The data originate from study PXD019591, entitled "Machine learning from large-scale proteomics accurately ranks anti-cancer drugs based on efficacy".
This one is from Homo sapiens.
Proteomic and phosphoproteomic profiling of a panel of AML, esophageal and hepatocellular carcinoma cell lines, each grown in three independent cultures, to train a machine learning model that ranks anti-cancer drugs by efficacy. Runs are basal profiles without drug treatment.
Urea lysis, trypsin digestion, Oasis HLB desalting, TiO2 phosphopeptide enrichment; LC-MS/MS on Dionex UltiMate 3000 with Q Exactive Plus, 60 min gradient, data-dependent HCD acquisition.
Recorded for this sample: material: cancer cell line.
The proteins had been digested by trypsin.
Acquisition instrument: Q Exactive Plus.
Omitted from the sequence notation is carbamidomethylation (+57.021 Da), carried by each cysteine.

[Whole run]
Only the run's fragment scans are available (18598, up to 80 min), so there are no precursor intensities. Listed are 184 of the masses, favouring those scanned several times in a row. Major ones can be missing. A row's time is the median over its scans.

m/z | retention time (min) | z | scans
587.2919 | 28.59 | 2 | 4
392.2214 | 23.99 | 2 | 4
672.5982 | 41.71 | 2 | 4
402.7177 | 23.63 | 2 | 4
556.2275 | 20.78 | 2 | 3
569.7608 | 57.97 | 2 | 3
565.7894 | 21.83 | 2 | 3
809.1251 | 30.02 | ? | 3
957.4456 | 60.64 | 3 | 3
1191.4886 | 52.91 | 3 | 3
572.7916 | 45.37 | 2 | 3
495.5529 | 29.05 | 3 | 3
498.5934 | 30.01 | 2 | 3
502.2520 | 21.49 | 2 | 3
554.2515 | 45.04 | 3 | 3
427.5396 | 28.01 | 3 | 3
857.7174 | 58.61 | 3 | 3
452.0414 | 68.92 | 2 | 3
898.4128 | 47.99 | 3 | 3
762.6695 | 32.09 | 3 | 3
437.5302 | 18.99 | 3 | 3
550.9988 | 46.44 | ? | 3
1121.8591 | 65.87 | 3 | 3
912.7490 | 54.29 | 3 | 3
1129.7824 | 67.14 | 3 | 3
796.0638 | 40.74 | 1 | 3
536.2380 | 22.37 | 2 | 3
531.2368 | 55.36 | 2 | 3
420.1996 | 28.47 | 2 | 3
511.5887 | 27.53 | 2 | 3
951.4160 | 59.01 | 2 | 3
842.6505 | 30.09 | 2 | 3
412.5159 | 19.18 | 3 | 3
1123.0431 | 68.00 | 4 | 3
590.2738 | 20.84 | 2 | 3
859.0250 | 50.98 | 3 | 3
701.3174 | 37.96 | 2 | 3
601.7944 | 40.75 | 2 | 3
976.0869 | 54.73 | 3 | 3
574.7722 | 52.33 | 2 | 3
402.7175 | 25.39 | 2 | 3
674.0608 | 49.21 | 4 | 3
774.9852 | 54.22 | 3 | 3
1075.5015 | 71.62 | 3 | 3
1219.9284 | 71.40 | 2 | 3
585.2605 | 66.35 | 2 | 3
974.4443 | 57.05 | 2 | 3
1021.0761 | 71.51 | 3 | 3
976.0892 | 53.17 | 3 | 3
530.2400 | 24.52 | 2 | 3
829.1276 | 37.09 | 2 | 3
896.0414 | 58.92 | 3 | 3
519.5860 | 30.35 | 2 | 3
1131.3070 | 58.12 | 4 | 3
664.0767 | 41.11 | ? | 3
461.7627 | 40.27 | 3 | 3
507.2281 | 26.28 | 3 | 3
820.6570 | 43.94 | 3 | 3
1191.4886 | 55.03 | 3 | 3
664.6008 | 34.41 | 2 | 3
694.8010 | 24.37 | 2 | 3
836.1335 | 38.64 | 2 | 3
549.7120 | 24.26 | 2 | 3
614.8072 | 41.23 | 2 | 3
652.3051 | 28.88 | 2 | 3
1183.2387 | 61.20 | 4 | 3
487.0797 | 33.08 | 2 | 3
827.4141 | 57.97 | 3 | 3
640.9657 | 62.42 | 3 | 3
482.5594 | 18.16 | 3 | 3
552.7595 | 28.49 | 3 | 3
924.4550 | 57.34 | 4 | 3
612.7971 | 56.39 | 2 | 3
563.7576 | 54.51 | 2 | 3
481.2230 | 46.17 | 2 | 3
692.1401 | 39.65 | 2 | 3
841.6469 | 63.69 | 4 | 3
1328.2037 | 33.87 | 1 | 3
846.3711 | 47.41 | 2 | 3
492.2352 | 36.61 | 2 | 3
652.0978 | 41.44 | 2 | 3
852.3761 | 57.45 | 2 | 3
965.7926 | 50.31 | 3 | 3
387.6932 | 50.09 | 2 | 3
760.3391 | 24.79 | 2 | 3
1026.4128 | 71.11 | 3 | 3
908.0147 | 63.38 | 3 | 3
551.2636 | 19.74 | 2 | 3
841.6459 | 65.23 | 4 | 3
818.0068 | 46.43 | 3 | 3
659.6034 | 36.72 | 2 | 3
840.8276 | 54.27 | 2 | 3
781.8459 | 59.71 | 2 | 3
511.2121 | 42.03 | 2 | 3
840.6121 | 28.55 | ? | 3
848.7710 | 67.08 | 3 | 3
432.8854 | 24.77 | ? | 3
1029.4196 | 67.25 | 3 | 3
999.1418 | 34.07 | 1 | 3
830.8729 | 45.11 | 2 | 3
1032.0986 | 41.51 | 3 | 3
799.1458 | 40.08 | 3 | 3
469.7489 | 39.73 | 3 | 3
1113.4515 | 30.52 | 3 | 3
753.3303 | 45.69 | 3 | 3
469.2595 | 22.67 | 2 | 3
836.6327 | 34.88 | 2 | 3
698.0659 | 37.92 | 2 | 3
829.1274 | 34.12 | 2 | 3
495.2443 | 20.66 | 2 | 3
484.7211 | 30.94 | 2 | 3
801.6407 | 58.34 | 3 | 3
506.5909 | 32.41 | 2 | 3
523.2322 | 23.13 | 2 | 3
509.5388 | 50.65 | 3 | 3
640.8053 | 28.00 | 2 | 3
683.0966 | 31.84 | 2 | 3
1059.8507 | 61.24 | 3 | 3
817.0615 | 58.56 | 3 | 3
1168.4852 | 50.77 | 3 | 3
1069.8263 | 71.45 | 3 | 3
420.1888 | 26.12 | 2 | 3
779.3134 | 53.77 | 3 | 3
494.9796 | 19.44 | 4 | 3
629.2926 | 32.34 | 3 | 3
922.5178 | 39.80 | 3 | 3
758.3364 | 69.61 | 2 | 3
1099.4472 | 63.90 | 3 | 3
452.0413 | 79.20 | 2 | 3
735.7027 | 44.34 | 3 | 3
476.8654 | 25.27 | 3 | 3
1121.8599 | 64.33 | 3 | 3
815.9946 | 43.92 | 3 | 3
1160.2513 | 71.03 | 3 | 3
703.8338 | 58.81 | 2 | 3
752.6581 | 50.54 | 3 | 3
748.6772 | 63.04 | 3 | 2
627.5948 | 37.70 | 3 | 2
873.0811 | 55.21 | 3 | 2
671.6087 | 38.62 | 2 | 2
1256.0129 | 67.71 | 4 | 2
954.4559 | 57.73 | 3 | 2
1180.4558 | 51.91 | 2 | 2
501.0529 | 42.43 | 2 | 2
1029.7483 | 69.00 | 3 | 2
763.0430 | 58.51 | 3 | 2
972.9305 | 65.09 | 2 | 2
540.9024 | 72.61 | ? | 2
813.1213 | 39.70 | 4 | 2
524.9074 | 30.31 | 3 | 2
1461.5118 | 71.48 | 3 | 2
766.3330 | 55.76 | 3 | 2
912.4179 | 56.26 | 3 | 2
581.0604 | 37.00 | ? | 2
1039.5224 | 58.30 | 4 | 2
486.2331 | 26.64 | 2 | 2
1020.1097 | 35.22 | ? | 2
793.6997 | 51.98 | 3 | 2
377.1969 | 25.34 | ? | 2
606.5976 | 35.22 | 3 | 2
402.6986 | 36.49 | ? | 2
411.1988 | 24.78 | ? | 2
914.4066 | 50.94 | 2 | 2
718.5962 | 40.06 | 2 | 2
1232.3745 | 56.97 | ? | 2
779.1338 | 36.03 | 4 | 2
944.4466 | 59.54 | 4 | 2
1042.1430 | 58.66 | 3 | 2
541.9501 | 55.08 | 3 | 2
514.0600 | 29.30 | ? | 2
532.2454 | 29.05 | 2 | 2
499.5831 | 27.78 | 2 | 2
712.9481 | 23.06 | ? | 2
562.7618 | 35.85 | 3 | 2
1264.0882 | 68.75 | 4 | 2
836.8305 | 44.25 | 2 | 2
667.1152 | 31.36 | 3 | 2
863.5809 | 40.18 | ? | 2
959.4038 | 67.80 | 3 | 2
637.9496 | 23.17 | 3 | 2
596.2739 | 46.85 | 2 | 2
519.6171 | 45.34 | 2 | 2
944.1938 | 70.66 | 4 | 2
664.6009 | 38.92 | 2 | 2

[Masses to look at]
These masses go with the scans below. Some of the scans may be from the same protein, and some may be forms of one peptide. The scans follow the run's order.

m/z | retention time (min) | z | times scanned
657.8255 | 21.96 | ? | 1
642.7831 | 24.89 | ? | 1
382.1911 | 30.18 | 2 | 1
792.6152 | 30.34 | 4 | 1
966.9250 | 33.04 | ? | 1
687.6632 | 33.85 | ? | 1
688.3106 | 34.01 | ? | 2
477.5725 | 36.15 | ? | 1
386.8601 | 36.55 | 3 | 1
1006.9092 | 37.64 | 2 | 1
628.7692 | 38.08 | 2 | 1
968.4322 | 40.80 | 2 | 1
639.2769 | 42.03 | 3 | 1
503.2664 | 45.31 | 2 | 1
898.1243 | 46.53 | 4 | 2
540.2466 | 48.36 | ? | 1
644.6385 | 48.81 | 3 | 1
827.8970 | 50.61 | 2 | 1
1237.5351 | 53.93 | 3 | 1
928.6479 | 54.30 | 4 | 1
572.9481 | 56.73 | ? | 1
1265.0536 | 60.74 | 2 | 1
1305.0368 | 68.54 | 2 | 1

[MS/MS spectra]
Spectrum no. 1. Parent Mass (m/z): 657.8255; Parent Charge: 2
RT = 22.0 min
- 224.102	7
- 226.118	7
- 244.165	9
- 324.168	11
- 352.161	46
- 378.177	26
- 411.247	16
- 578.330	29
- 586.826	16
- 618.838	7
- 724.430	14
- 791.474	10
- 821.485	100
Ion assignments: 226.118 int(PGA), 244.165 y2, 411.247 y8++, 578.330 int(PPPASK), 724.430 y7, 821.485 y8
Best hit: TS(+79.97)PGAPPPASKPK
Match probability: 0.70
Could also be: T(+79.97)SPGAPPPASKPK (prob. 0.20)
These differ only in where the modification sits.
Source protein: Iroquois-class homeodomain protein IRX-2 (IRX2, Q9BZI1)

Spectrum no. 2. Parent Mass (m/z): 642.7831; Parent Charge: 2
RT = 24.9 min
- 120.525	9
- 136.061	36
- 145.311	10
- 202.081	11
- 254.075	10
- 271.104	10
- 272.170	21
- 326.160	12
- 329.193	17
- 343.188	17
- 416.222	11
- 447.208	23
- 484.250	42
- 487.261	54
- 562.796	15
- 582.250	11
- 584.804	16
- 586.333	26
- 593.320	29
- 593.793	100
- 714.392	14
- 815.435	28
Ion assignments: 202.081 b2, 271.104 b3-H3PO4, 272.170 y2, 487.261 y4, 586.333 y5, 593.793 precursor-H3PO4++, 714.392 y6, 815.435 y7
Best hit: SNS(+79.97)TTQVSQPR
Match probability: 0.80
Could also be: SNST(+79.97)TQVSQPR (prob. 0.15); S(+79.97)NSTTQVSQPR (prob. 0.05)
These differ only in where the modification sits.
Source protein: Centrosomal protein of 131 kDa (CEP131, Q9UPN4)

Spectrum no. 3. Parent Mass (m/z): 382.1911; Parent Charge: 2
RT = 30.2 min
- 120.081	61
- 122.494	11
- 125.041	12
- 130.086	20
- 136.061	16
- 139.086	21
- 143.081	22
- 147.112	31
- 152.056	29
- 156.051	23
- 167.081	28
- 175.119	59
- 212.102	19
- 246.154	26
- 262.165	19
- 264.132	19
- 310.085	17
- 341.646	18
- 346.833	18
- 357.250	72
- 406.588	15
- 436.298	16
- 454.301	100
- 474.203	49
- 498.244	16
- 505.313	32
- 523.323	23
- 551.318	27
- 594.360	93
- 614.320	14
Ion assignments: 130.086 y1-NH3, 143.081 b2, 147.112 y1, 212.102 b3-H3PO4, 262.165 y5-H3PO4++, 310.085 b3, 357.250 y3, 454.301 y4, 523.323 y5-H3PO4, 594.360 y6-H3PO4
Best hit: AAS(+79.97)PPLK
Match probability: 0.99
Could also be: none
Source protein: E3 ubiquitin-protein ligase DTX3L (DTX3L, Q8TDB6)

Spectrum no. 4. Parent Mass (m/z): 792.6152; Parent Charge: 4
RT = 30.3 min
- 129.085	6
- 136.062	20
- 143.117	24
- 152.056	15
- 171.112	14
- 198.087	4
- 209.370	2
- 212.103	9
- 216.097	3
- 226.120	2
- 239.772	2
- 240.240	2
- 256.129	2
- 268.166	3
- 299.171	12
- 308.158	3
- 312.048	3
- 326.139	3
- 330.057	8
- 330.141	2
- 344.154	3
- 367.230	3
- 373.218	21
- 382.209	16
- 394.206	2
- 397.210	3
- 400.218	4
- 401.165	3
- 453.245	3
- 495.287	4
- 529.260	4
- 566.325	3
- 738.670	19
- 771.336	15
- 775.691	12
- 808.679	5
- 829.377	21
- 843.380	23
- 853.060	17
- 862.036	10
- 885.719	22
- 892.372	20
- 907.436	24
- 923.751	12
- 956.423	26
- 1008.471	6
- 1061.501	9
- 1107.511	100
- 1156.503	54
Ion assignments: 143.117 a2, 171.112 b2, 198.087 int(SQ-H2O), 216.097 int(SQ), 226.120 int(QP), 299.171 b3, 344.154 int(AGSQ), 373.218 y3, 382.209 b4-H2O, 400.218 b4, 401.165 int(PTSD), 495.287 b5-H2O, 529.260 int(PTSDK), 566.325 b6-H2O, 771.336 y20+++, 843.380 y15-H3PO4++, 862.036 y23+++, 885.719 y24+++, 892.372 y15++, 907.436 y16-H3PO4++, 956.423 y16++, 1107.511 y20-H3PO4++, 1156.503 y20++
Best hit: AVQTLAGSQPTSDKPSQRPSESTNCS(+79.97)PTR
Match probability: 0.60
Could also be: AVQTLAGSQPTSDKPSQRPSES(+79.97)TNCSPTR (prob. 0.10); AVQTLAGSQPTSDKPSQRPSEST(+79.97)NCSPTR (prob. 0.05); AVQTLAGSQPTSDKPSQRPS(+79.97)ESTNCSPTR (prob. 0.05); anything else (prob. 0.20)
These differ only in where the modification sits.
Source protein: Histone-lysine N-methyltransferase ASH1L (ASH1L, Q9NR48)

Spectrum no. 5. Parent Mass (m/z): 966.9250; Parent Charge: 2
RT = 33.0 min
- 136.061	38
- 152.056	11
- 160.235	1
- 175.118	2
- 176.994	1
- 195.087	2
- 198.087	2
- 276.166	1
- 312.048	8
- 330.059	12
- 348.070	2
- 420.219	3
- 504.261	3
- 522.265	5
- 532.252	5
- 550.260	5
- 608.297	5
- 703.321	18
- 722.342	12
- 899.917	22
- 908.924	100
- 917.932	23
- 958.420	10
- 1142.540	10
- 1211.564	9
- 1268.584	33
Ion assignments: 175.118 y1, 198.087 b2-H2O, 276.166 y2, 420.219 y4, 550.260 b5-NH3, 608.297 y6, 703.321 y14-H3PO4++, 722.342 y7, 917.932 precursor-H3PO4++, 1142.540 y11, 1211.564 y12-H3PO4, 1268.584 y13-H3PO4
Best hit: QSLTHGS(+79.97)SGYINSTGSTR
Match probability: 0.95
Could also be: none
Source protein: Collagen alpha-1(XVII) chain (COL17A1, Q9UMD9)

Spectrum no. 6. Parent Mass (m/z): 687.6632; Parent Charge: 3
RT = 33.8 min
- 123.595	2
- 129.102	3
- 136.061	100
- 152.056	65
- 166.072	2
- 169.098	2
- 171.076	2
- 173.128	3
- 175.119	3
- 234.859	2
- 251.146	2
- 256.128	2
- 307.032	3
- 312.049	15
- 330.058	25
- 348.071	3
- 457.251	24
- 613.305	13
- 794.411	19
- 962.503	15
Ion assignments: 175.119 y1, 256.128 int(GPT), 457.251 y4, 613.305 y6-H3PO4, 794.411 b8, 962.503 b10
Best hit: RPPGPTTSPASTSLSS(+79.97)PGQR
Match probability: 0.70
Could also be: RPPGPTTSPASTSLS(+79.97)SPGQR (prob. 0.15); anything else (prob. 0.15)
These differ only in where the modification sits.
Source protein: 1-phosphatidylinositol 4,5-bisphosphate phosphodiesterase beta-3 (PLCB3, Q01970)

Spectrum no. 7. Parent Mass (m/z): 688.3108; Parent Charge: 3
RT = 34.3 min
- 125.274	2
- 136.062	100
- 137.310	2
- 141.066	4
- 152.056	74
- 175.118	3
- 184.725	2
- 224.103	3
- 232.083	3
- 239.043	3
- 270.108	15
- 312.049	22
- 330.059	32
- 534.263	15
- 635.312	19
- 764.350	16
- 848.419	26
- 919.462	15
Ion assignments: 141.066 b2-H3PO4, 175.118 y1, 239.043 b2, 270.108 b3-H3PO4, 534.263 y5, 635.312 y6, 764.350 y7, 848.419 y16++, 919.462 b9-H3PO4
Best hit: S(+79.97)AEPRPELGPGQETGTNSR
Match probability: 0.90
Could also be: none
Source protein: Microtubule cross-linking factor 1 (MTCL1, Q9Y4B5)

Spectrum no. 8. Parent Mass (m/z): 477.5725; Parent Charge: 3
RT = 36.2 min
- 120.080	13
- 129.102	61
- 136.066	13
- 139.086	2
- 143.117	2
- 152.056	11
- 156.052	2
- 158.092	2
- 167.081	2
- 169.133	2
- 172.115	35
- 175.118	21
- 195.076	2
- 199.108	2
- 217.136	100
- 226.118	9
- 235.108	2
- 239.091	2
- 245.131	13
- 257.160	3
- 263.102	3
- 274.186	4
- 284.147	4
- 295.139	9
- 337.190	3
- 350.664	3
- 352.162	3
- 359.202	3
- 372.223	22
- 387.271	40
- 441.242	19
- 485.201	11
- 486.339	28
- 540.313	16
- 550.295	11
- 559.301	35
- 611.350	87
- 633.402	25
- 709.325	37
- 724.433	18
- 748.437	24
Ion assignments: 120.080 F immonium, 158.092 y1-NH3, 175.118 y1, 199.108 b2-NH3, 257.160 y2-NH3, 274.186 y2, 350.664 b7-H3PO4++, 387.271 y3, 486.339 y4, 559.301 y10-H3PO4++, 633.402 y5, 748.437 y6
Best hit: SKGS(+79.97)DKDFVIVR
Match probability: 0.95
Could also be: none
Source protein: S-phase kinase-associated protein 2 (SKP2, Q13309)

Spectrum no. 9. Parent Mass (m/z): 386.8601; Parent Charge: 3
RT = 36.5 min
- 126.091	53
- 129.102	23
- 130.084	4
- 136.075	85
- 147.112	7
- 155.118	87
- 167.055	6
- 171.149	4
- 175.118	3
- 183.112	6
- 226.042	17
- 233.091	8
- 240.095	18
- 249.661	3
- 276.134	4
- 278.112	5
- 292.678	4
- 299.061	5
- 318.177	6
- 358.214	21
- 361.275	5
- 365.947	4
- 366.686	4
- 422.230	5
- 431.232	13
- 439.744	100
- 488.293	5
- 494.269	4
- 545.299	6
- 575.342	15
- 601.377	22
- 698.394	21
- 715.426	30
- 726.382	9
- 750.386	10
Ion assignments: 136.075 Y immonium, 175.118 y1, 183.112 b2-H3PO4, 278.112 int(YN), 292.678 y6-NH3++, 358.214 y7++, 431.232 y8-NH3++, 439.744 y8++, 488.293 y5, 601.377 y6, 698.394 y7-NH3, 715.426 y7
Best hit: S(+79.97)LYNLGGAKR
Match probability: 0.99
Could also be: none
Source protein: Keratin, type II cytoskeletal 75 (KRT75, O95678) (or a close relative), a common contaminant

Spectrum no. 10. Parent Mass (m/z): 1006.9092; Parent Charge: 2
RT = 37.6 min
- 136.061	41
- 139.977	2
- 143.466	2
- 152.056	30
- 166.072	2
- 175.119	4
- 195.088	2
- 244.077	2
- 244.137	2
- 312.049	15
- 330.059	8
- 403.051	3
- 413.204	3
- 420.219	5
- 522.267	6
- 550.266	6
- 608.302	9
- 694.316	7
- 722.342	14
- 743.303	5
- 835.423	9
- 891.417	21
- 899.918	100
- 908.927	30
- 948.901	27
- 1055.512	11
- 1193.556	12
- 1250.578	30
Relative to scan 5, the neutral mass is about 79.97 Da heavier. Recurring here: that scan's y1, y4, y6 and y7.
Ion assignments: 175.119 y1, 413.204 b4-NH3, 420.219 y4, 550.266 b5-NH3, 608.302 y6, 722.342 y7, 743.303 y14-H3PO4++, 835.423 y8, 1055.512 y10
Best hit: QSLTHGS(+79.97)S(+79.97)GYINSTGSTR
Match probability: 0.80
Could also be: anything else (prob. 0.20)
Source protein: Collagen alpha-1(XVII) chain (COL17A1, Q9UMD9), if the peptide is right

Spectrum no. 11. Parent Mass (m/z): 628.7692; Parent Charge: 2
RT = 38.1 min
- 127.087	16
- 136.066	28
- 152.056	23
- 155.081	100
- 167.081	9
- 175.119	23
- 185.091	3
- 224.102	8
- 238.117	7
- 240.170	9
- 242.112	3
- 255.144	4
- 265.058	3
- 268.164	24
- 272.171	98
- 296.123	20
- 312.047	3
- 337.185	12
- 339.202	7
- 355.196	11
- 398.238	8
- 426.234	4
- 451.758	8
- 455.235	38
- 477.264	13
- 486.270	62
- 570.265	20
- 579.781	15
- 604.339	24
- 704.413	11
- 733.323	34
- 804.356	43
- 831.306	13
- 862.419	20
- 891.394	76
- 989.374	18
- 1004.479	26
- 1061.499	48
Ion assignments: 127.087 a2, 155.081 b2, 175.119 y1, 240.170 a3, 255.144 y2-NH3, 265.058 int(S(+79.97)P), 268.164 b3, 272.171 y2, 337.185 b4-H2O, 355.196 b4, 398.238 a5, 426.234 b5, 455.235 y4-H3PO4, 570.265 y5-H3PO4, 579.781 precursor-H3PO4++, 733.323 y6-H3PO4, 804.356 y7-H3PO4, 831.306 y6, 891.394 y8-H3PO4, 989.374 y8, 1004.479 y9-H3PO4, 1061.499 y10-H3PO4
Best hit: PGLSAYDNS(+79.97)PR
Match probability: 0.99
Could also be: none
Source protein: Bcl-2-associated transcription factor 1 (BCLAF1, Q9NYF8)

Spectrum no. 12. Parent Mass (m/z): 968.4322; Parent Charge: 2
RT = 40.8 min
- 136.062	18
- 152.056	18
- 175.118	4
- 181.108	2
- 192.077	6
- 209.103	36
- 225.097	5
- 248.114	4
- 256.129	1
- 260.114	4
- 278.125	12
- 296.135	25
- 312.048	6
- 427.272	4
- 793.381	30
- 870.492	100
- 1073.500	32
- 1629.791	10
Ion assignments: 175.118 y1, 181.108 a2, 209.103 b2, 225.097 int(HS), 256.129 int(SPA), 278.125 b3-H2O, 296.135 b3, 793.381 y7, 1073.500 y10-H3PO4, 1629.791 y16-H3PO4
Best hit: AHSPASTLPNS(+79.97)PGSTFER
Match probability: 0.85
Could also be: anything else (prob. 0.15)
Source protein: Collagen alpha-1(XVII) chain (COL17A1, Q9UMD9)

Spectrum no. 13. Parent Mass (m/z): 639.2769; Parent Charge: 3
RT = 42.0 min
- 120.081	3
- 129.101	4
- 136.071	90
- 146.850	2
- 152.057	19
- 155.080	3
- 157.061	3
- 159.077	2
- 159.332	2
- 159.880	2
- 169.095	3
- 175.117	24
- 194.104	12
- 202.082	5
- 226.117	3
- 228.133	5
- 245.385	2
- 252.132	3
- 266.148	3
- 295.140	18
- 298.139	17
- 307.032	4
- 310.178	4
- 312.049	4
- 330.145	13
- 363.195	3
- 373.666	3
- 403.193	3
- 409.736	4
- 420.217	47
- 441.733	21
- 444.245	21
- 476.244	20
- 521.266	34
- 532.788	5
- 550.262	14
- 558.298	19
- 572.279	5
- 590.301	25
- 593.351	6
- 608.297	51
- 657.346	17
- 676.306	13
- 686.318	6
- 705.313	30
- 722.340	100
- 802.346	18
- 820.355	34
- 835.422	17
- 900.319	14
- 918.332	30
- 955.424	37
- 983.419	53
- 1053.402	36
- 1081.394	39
Compared with scan 5, the neutral mass is about 17.03 Da lighter. Shared peaks include scan 5's y1, y4, y6 and y7.
Ion assignments: 159.077 int(TG), 175.117 y1, 202.082 int(NS), 228.133 int(IN), 252.132 y5-H2O++, 295.140 b6-H2O++, 363.195 y3, 403.193 y4-NH3, 420.217 y4, 521.266 y5, 550.262 b5, 608.297 y6, 676.306 b7-H3PO4, 705.313 y7-NH3, 722.340 y7, 820.355 b9-H3PO4, 835.422 y8, 900.319 b9-H2O, 918.332 b9, 983.419 b10-H3PO4, 1053.402 a10, 1081.394 b10
Best hit: (-17.03)-QSLTHGS(+79.97)SGYINSTGSTR
Match probability: 0.55
Could also be: (-17.03)-QS(+79.97)LTHGSSGYINSTGSTR (prob. 0.20); (-17.03)-QSLT(+79.97)HGSSGYINSTGSTR (prob. 0.20)
These differ only in where the modification sits.
Source protein: Collagen alpha-1(XVII) chain (COL17A1, Q9UMD9)

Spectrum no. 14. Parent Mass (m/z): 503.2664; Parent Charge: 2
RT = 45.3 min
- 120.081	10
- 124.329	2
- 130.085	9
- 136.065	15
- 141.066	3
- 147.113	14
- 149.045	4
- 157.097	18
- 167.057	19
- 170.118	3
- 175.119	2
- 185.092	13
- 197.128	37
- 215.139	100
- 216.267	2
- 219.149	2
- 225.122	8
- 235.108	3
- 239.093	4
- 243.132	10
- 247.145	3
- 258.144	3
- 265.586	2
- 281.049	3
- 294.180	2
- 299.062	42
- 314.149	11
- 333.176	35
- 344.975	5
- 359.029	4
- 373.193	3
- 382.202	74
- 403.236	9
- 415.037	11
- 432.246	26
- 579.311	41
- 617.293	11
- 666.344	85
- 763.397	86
Ion assignments: 120.081 F immonium, 130.085 y1-NH3, 147.113 y1, 157.097 int(VG), 185.092 int(PS), 215.139 a2, 219.149 int(FV-CO), 225.122 b2-H2O, 235.108 int(SF), 243.132 b2, 247.145 int(FV), 258.144 y2-H2O, 333.176 y3, 373.193 y7-H2O++, 382.202 y7++, 432.246 y4, 579.311 y5, 617.293 int(PSFVGE), 666.344 y6, 763.397 y7
Best hit: ELPSFVGEK
Match probability: 0.99
Could also be: none
Source protein: Protein S100-A2 (S100A2, P29034)

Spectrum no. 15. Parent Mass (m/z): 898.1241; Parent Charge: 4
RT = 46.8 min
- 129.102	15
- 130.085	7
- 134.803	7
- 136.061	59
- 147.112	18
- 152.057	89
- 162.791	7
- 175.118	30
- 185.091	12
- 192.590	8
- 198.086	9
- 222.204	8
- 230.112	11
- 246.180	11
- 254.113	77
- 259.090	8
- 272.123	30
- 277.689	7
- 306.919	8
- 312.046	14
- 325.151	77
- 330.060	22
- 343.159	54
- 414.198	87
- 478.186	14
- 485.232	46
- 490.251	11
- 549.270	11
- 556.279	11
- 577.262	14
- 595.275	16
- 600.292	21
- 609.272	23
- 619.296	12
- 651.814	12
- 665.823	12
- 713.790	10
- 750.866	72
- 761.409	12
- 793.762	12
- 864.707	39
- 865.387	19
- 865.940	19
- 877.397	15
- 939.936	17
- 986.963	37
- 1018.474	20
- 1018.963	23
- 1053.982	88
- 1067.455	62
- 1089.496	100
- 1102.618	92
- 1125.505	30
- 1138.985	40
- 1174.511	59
Ion assignments: none
Best hit: none found

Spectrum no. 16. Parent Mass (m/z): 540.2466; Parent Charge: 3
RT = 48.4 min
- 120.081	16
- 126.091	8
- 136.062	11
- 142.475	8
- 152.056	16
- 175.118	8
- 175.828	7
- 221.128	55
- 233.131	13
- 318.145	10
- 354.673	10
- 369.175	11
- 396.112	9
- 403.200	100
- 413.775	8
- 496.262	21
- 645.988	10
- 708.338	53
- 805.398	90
Ion assignments: 120.081 F immonium, 175.118 y1, 221.128 a2, 318.145 b3-H3PO4, 354.673 y6++, 396.112 int(S(+79.97)LD), 403.200 y7++, 496.262 y4, 708.338 y6, 805.398 y7
Best hit: TFS(+79.97)LDAVPPDHSPR
Match probability: 0.50
Could also be: T(+79.97)FSLDAVPPDHSPR (prob. 0.40)
These differ only in where the modification sits.
Source protein: Rhotekin (RTKN, Q9BST9)

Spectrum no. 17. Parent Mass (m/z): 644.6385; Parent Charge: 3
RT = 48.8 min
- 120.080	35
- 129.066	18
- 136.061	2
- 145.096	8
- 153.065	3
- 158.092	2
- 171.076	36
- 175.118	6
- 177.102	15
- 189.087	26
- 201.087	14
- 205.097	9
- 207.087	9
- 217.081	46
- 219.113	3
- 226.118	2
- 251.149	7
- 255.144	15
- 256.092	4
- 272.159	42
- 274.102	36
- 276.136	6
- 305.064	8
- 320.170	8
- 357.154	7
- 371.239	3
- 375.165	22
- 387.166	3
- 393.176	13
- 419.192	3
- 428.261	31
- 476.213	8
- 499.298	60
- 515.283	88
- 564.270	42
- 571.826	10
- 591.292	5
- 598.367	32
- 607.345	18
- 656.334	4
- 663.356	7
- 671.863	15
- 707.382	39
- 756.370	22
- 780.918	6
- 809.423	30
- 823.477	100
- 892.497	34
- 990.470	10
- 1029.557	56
Ion assignments: 120.080 F immonium, 129.066 int(AG), 158.092 y1-NH3, 175.118 y1, 177.102 int(GF-CO), 189.087 a2, 201.087 int(AE), 205.097 int(GF), 217.081 b2, 219.113 int(FA), 226.118 int(PQ), 251.149 int(IH), 255.144 y2-NH3, 256.092 b3-H2O, 274.102 b3, 276.136 int(GFA), 305.064 int(HS(+79.97)), 371.239 y3, 419.192 int(FAEA), 428.261 y4, 499.298 y5, 515.283 y10-H3PO4++, 564.270 y10++, 571.826 y11-H3PO4++, 598.367 y6, 607.345 y12-H3PO4++, 656.334 y12++, 671.863 y13-H3PO4++, 707.382 y14-H3PO4++, 756.370 y14++, 780.918 y15-H3PO4++, 809.423 y16-H3PO4++, 823.477 y8, 892.497 y9-H3PO4, 990.470 y9, 1029.557 y10-H3PO4
Best hit: TDGFAEAIHS(+79.97)PQVAGVPR
Match probability: 0.99
Could also be: none
Source protein: Nucleoprotein TPR (TPR, P12270)

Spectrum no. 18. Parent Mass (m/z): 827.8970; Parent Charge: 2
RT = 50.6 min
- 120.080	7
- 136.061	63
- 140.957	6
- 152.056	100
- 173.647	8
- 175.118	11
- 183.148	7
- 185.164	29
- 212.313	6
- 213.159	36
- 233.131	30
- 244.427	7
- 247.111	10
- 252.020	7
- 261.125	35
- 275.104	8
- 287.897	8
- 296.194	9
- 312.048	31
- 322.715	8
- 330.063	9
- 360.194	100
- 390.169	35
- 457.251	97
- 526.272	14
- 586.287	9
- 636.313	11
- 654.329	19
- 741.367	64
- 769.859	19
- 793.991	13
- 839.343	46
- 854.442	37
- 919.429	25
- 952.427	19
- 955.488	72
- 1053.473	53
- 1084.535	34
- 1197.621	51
Ion assignments: 175.118 y1, 185.164 a2, 213.159 b2, 233.131 int(M(+15.99)L-CO), 247.111 int(VM(+15.99)), 261.125 int(M(+15.99)L), 296.194 b3-CH4SO, 360.194 b3, 390.169 int(M(+15.99)LE), 457.251 y4, 526.272 y5-H3PO4, 654.329 y6-H3PO4, 741.367 y7-H3PO4, 839.343 y7, 854.442 y8-H3PO4, 952.427 y8, 955.488 y9-H3PO4, 1053.473 y9, 1084.535 y10-H3PO4, 1197.621 b11-H3PO4
Best hit: LVM(+15.99)LETLSQS(+79.97)PQGR
Match probability: 0.99
Could also be: none
Source protein: Poly(rC)-binding protein 1 (PCBP1, Q15365)

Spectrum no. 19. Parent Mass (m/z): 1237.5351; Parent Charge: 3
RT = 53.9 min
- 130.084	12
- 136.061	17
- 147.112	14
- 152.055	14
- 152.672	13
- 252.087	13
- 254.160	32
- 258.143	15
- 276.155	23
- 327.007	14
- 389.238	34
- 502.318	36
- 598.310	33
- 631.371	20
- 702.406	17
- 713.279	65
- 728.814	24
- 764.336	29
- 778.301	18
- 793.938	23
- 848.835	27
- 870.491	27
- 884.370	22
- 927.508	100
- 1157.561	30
Ion assignments: 130.084 y1-NH3, 147.112 y1, 254.160 b2, 258.143 y2-H2O, 276.155 y2, 389.238 y3, 502.318 y4, 598.310 b5-H3PO4, 631.371 y5, 702.406 y6, 713.279 b12++, 728.814 b13-H3PO4++, 764.336 b14-H3PO4++, 848.835 b15++, 870.491 y8, 884.370 b16++, 927.508 y9, 1157.561 y11
Best hit: RPQFS(+79.97)PTGDCQAEAAAAANGTGGEEDDGPAAELLEK
Match probability: 0.85
Could also be: anything else (prob. 0.15)
Source protein: HEAT repeat-containing protein 3 (HEATR3, Q7Z4Q2)

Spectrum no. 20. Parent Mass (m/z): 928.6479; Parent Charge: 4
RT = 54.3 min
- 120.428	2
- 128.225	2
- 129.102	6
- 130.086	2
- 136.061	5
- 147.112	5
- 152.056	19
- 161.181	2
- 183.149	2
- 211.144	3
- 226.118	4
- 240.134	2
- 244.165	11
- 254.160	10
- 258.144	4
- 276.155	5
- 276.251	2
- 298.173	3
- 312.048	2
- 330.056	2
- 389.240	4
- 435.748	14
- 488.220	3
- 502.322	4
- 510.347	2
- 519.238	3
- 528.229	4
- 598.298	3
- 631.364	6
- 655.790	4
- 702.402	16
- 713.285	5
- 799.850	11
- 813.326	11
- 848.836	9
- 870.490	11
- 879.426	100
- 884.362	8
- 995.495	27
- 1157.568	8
Compared with scan 19, this peptide measures about 0.98 Da heavier. Shared peaks include scan 19's y1, y2, y3, y4, y5, y6, y8 and y11.
Ion assignments: 129.102 y1-H2O, 130.086 y1-NH3, 147.112 y1, 226.118 int(GPA), 240.134 int(PAA), 254.160 b2, 258.144 y2-H2O, 276.155 y2, 389.240 y3, 435.748 y8++, 502.322 y4, 631.364 y5, 702.402 y6, 713.285 b12++, 799.850 b15-H3PO4++, 813.326 b14++, 848.836 b15++, 870.490 y8, 884.362 b16++, 1157.568 y11
Best hit: RPQFS(+79.97)PTGDCQAEAAAAAN(+0.98)GTGGEEDDGPAAELLEK
Match probability: 0.85
Could also be: anything else (prob. 0.15)
Source protein: HEAT repeat-containing protein 3 (HEATR3, Q7Z4Q2)

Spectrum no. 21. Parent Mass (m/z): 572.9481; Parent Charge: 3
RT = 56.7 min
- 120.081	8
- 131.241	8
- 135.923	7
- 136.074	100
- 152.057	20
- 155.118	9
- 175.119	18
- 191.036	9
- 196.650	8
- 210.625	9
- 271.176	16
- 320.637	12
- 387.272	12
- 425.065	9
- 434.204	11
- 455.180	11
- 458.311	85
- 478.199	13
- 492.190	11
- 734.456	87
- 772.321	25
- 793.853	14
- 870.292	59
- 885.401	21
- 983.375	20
Ion assignments: 136.074 Y immonium, 175.119 y1, 271.176 y2-NH3, 387.272 y3, 458.311 y4, 492.190 b8++, 734.456 y6, 772.321 b7-H3PO4, 870.292 b7, 885.401 b8-H3PO4, 983.375 b8
Best hit: RTSS(+79.97)EDNLYLAVLR
Match probability: 0.35
Could also be: RTS(+79.97)SEDNLYLAVLR (prob. 0.35); RT(+79.97)SSEDNLYLAVLR (prob. 0.20)
These differ only in where the modification sits.
Source protein: Isoform 4 of Plectin (PLEC, Q15149-4)

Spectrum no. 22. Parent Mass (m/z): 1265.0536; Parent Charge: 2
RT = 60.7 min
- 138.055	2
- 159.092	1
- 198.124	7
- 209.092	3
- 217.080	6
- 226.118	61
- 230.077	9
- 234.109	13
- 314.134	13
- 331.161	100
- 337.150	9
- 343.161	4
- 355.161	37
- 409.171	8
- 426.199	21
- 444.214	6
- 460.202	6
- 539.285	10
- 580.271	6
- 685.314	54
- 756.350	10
Ion assignments: 159.092 W immonium, 198.124 int(PQ-CO), 217.080 y2-NH3, 226.118 int(PQ), 230.077 b2, 234.109 y2, 314.134 y3-NH3, 331.161 y3, 337.150 int(PQE-H2O), 343.161 b3, 355.161 int(PQE), 426.199 b4-H2O, 460.202 y4, 539.285 b5-H2O, 580.271 int(PQEPQ), 685.314 y6, 756.350 y7
Best hit: DNLTLWTADNAGEEGGEAPQEPQS
Match probability: 0.90
Could also be: none
Source protein: 14-3-3 protein sigma (SFN, P31947)

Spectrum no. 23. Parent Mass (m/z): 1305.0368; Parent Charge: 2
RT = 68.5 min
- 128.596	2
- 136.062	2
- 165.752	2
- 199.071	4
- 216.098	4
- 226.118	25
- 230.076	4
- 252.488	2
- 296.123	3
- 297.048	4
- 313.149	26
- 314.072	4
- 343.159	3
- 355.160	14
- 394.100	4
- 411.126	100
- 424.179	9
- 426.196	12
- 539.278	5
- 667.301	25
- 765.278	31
Compared with scan 22, the neutral mass is about 79.97 Da heavier. Shared peaks include scan 22's b2 and b3. Shifted by that mass: scan 22's y2 to 314.072, y3 to 411.126, y6 to 765.278.
Ion assignments: 216.098 y2-H3PO4, 226.118 int(PQ), 230.076 b2, 297.048 y2-NH3, 313.149 y3-H3PO4, 314.072 y2, 343.159 b3, 355.160 int(PQE), 394.100 y3-NH3, 411.126 y3, 426.196 b4-H2O, 539.278 b5-H2O, 667.301 y6-H3PO4, 765.278 y6
Best hit: DNLTLWTADNAGEEGGEAPQEPQS(+79.97)
Match probability: 0.60
Could also be: anything else (prob. 0.40)
Source protein: 14-3-3 protein sigma (SFN, P31947), if the peptide is right

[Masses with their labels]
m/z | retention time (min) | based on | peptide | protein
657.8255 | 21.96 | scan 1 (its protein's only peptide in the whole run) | TS(+79.97)PGAPPPASKPK (site uncertain) | IRX2 (rests on one peptide)
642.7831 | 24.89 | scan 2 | SNS(+79.97)TTQVSQPR (site uncertain) | CEP131
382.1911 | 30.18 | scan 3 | AAS(+79.97)PPLK | DTX3L
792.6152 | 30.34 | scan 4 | AVQTLAGSQPTSDKPSQRPSESTNCS(+79.97)PTR (site uncertain) | ASH1L
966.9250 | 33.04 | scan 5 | QSLTHGS(+79.97)SGYINSTGSTR | COL17A1
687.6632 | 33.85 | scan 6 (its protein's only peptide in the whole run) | RPPGPTTSPASTSLSS(+79.97)PGQR (site uncertain) | PLCB3 (rests on one peptide)
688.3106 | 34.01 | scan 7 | S(+79.97)AEPRPELGPGQETGTNSR | MTCL1
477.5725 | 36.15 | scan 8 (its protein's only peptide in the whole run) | SKGS(+79.97)DKDFVIVR | SKP2 (rests on one peptide)
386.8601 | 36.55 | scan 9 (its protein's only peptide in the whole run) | S(+79.97)LYNLGGAKR | KRT75 (or a close relative), a contaminant (rests on one peptide)
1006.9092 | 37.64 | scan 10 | QSLTHGS(+79.97)S(+79.97)GYINSTGSTR (uncertain) | COL17A1, if the peptide is right
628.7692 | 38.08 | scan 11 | PGLSAYDNS(+79.97)PR | BCLAF1
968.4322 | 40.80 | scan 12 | AHSPASTLPNS(+79.97)PGSTFER | COL17A1
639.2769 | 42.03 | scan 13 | (-17.03)-QSLTHGS(+79.97)SGYINSTGSTR (site uncertain) | COL17A1
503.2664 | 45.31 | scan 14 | ELPSFVGEK | S100A2
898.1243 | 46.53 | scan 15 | unknown | -
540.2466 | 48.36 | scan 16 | TFS(+79.97)LDAVPPDHSPR (site uncertain) | RTKN
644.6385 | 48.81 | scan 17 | TDGFAEAIHS(+79.97)PQVAGVPR | TPR
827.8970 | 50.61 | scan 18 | LVM(+15.99)LETLSQS(+79.97)PQGR | PCBP1
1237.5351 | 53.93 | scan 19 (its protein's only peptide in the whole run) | RPQFS(+79.97)PTGDCQAEAAAAANGTGGEEDDGPAAELLEK | HEATR3 (rests on one peptide)
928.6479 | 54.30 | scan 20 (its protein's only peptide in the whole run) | RPQFS(+79.97)PTGDCQAEAAAAAN(+0.98)GTGGEEDDGPAAELLEK | HEATR3 (rests on one peptide)
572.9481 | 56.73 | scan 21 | RTSS(+79.97)EDNLYLAVLR (site uncertain) | PLEC
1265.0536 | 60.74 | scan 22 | DNLTLWTADNAGEEGGEAPQEPQS | SFN
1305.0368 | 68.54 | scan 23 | DNLTLWTADNAGEEGGEAPQEPQS(+79.97) (uncertain) | SFN, if the peptide is right

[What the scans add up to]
- Scans 5, 12 and 13: 2 peptides of Collagen alpha-1(XVII) chain (COL17A1, Q9UMD9). These scans cover residues 55-72 and 83-100 of its 1497 residues. Scan 10 may belong here too.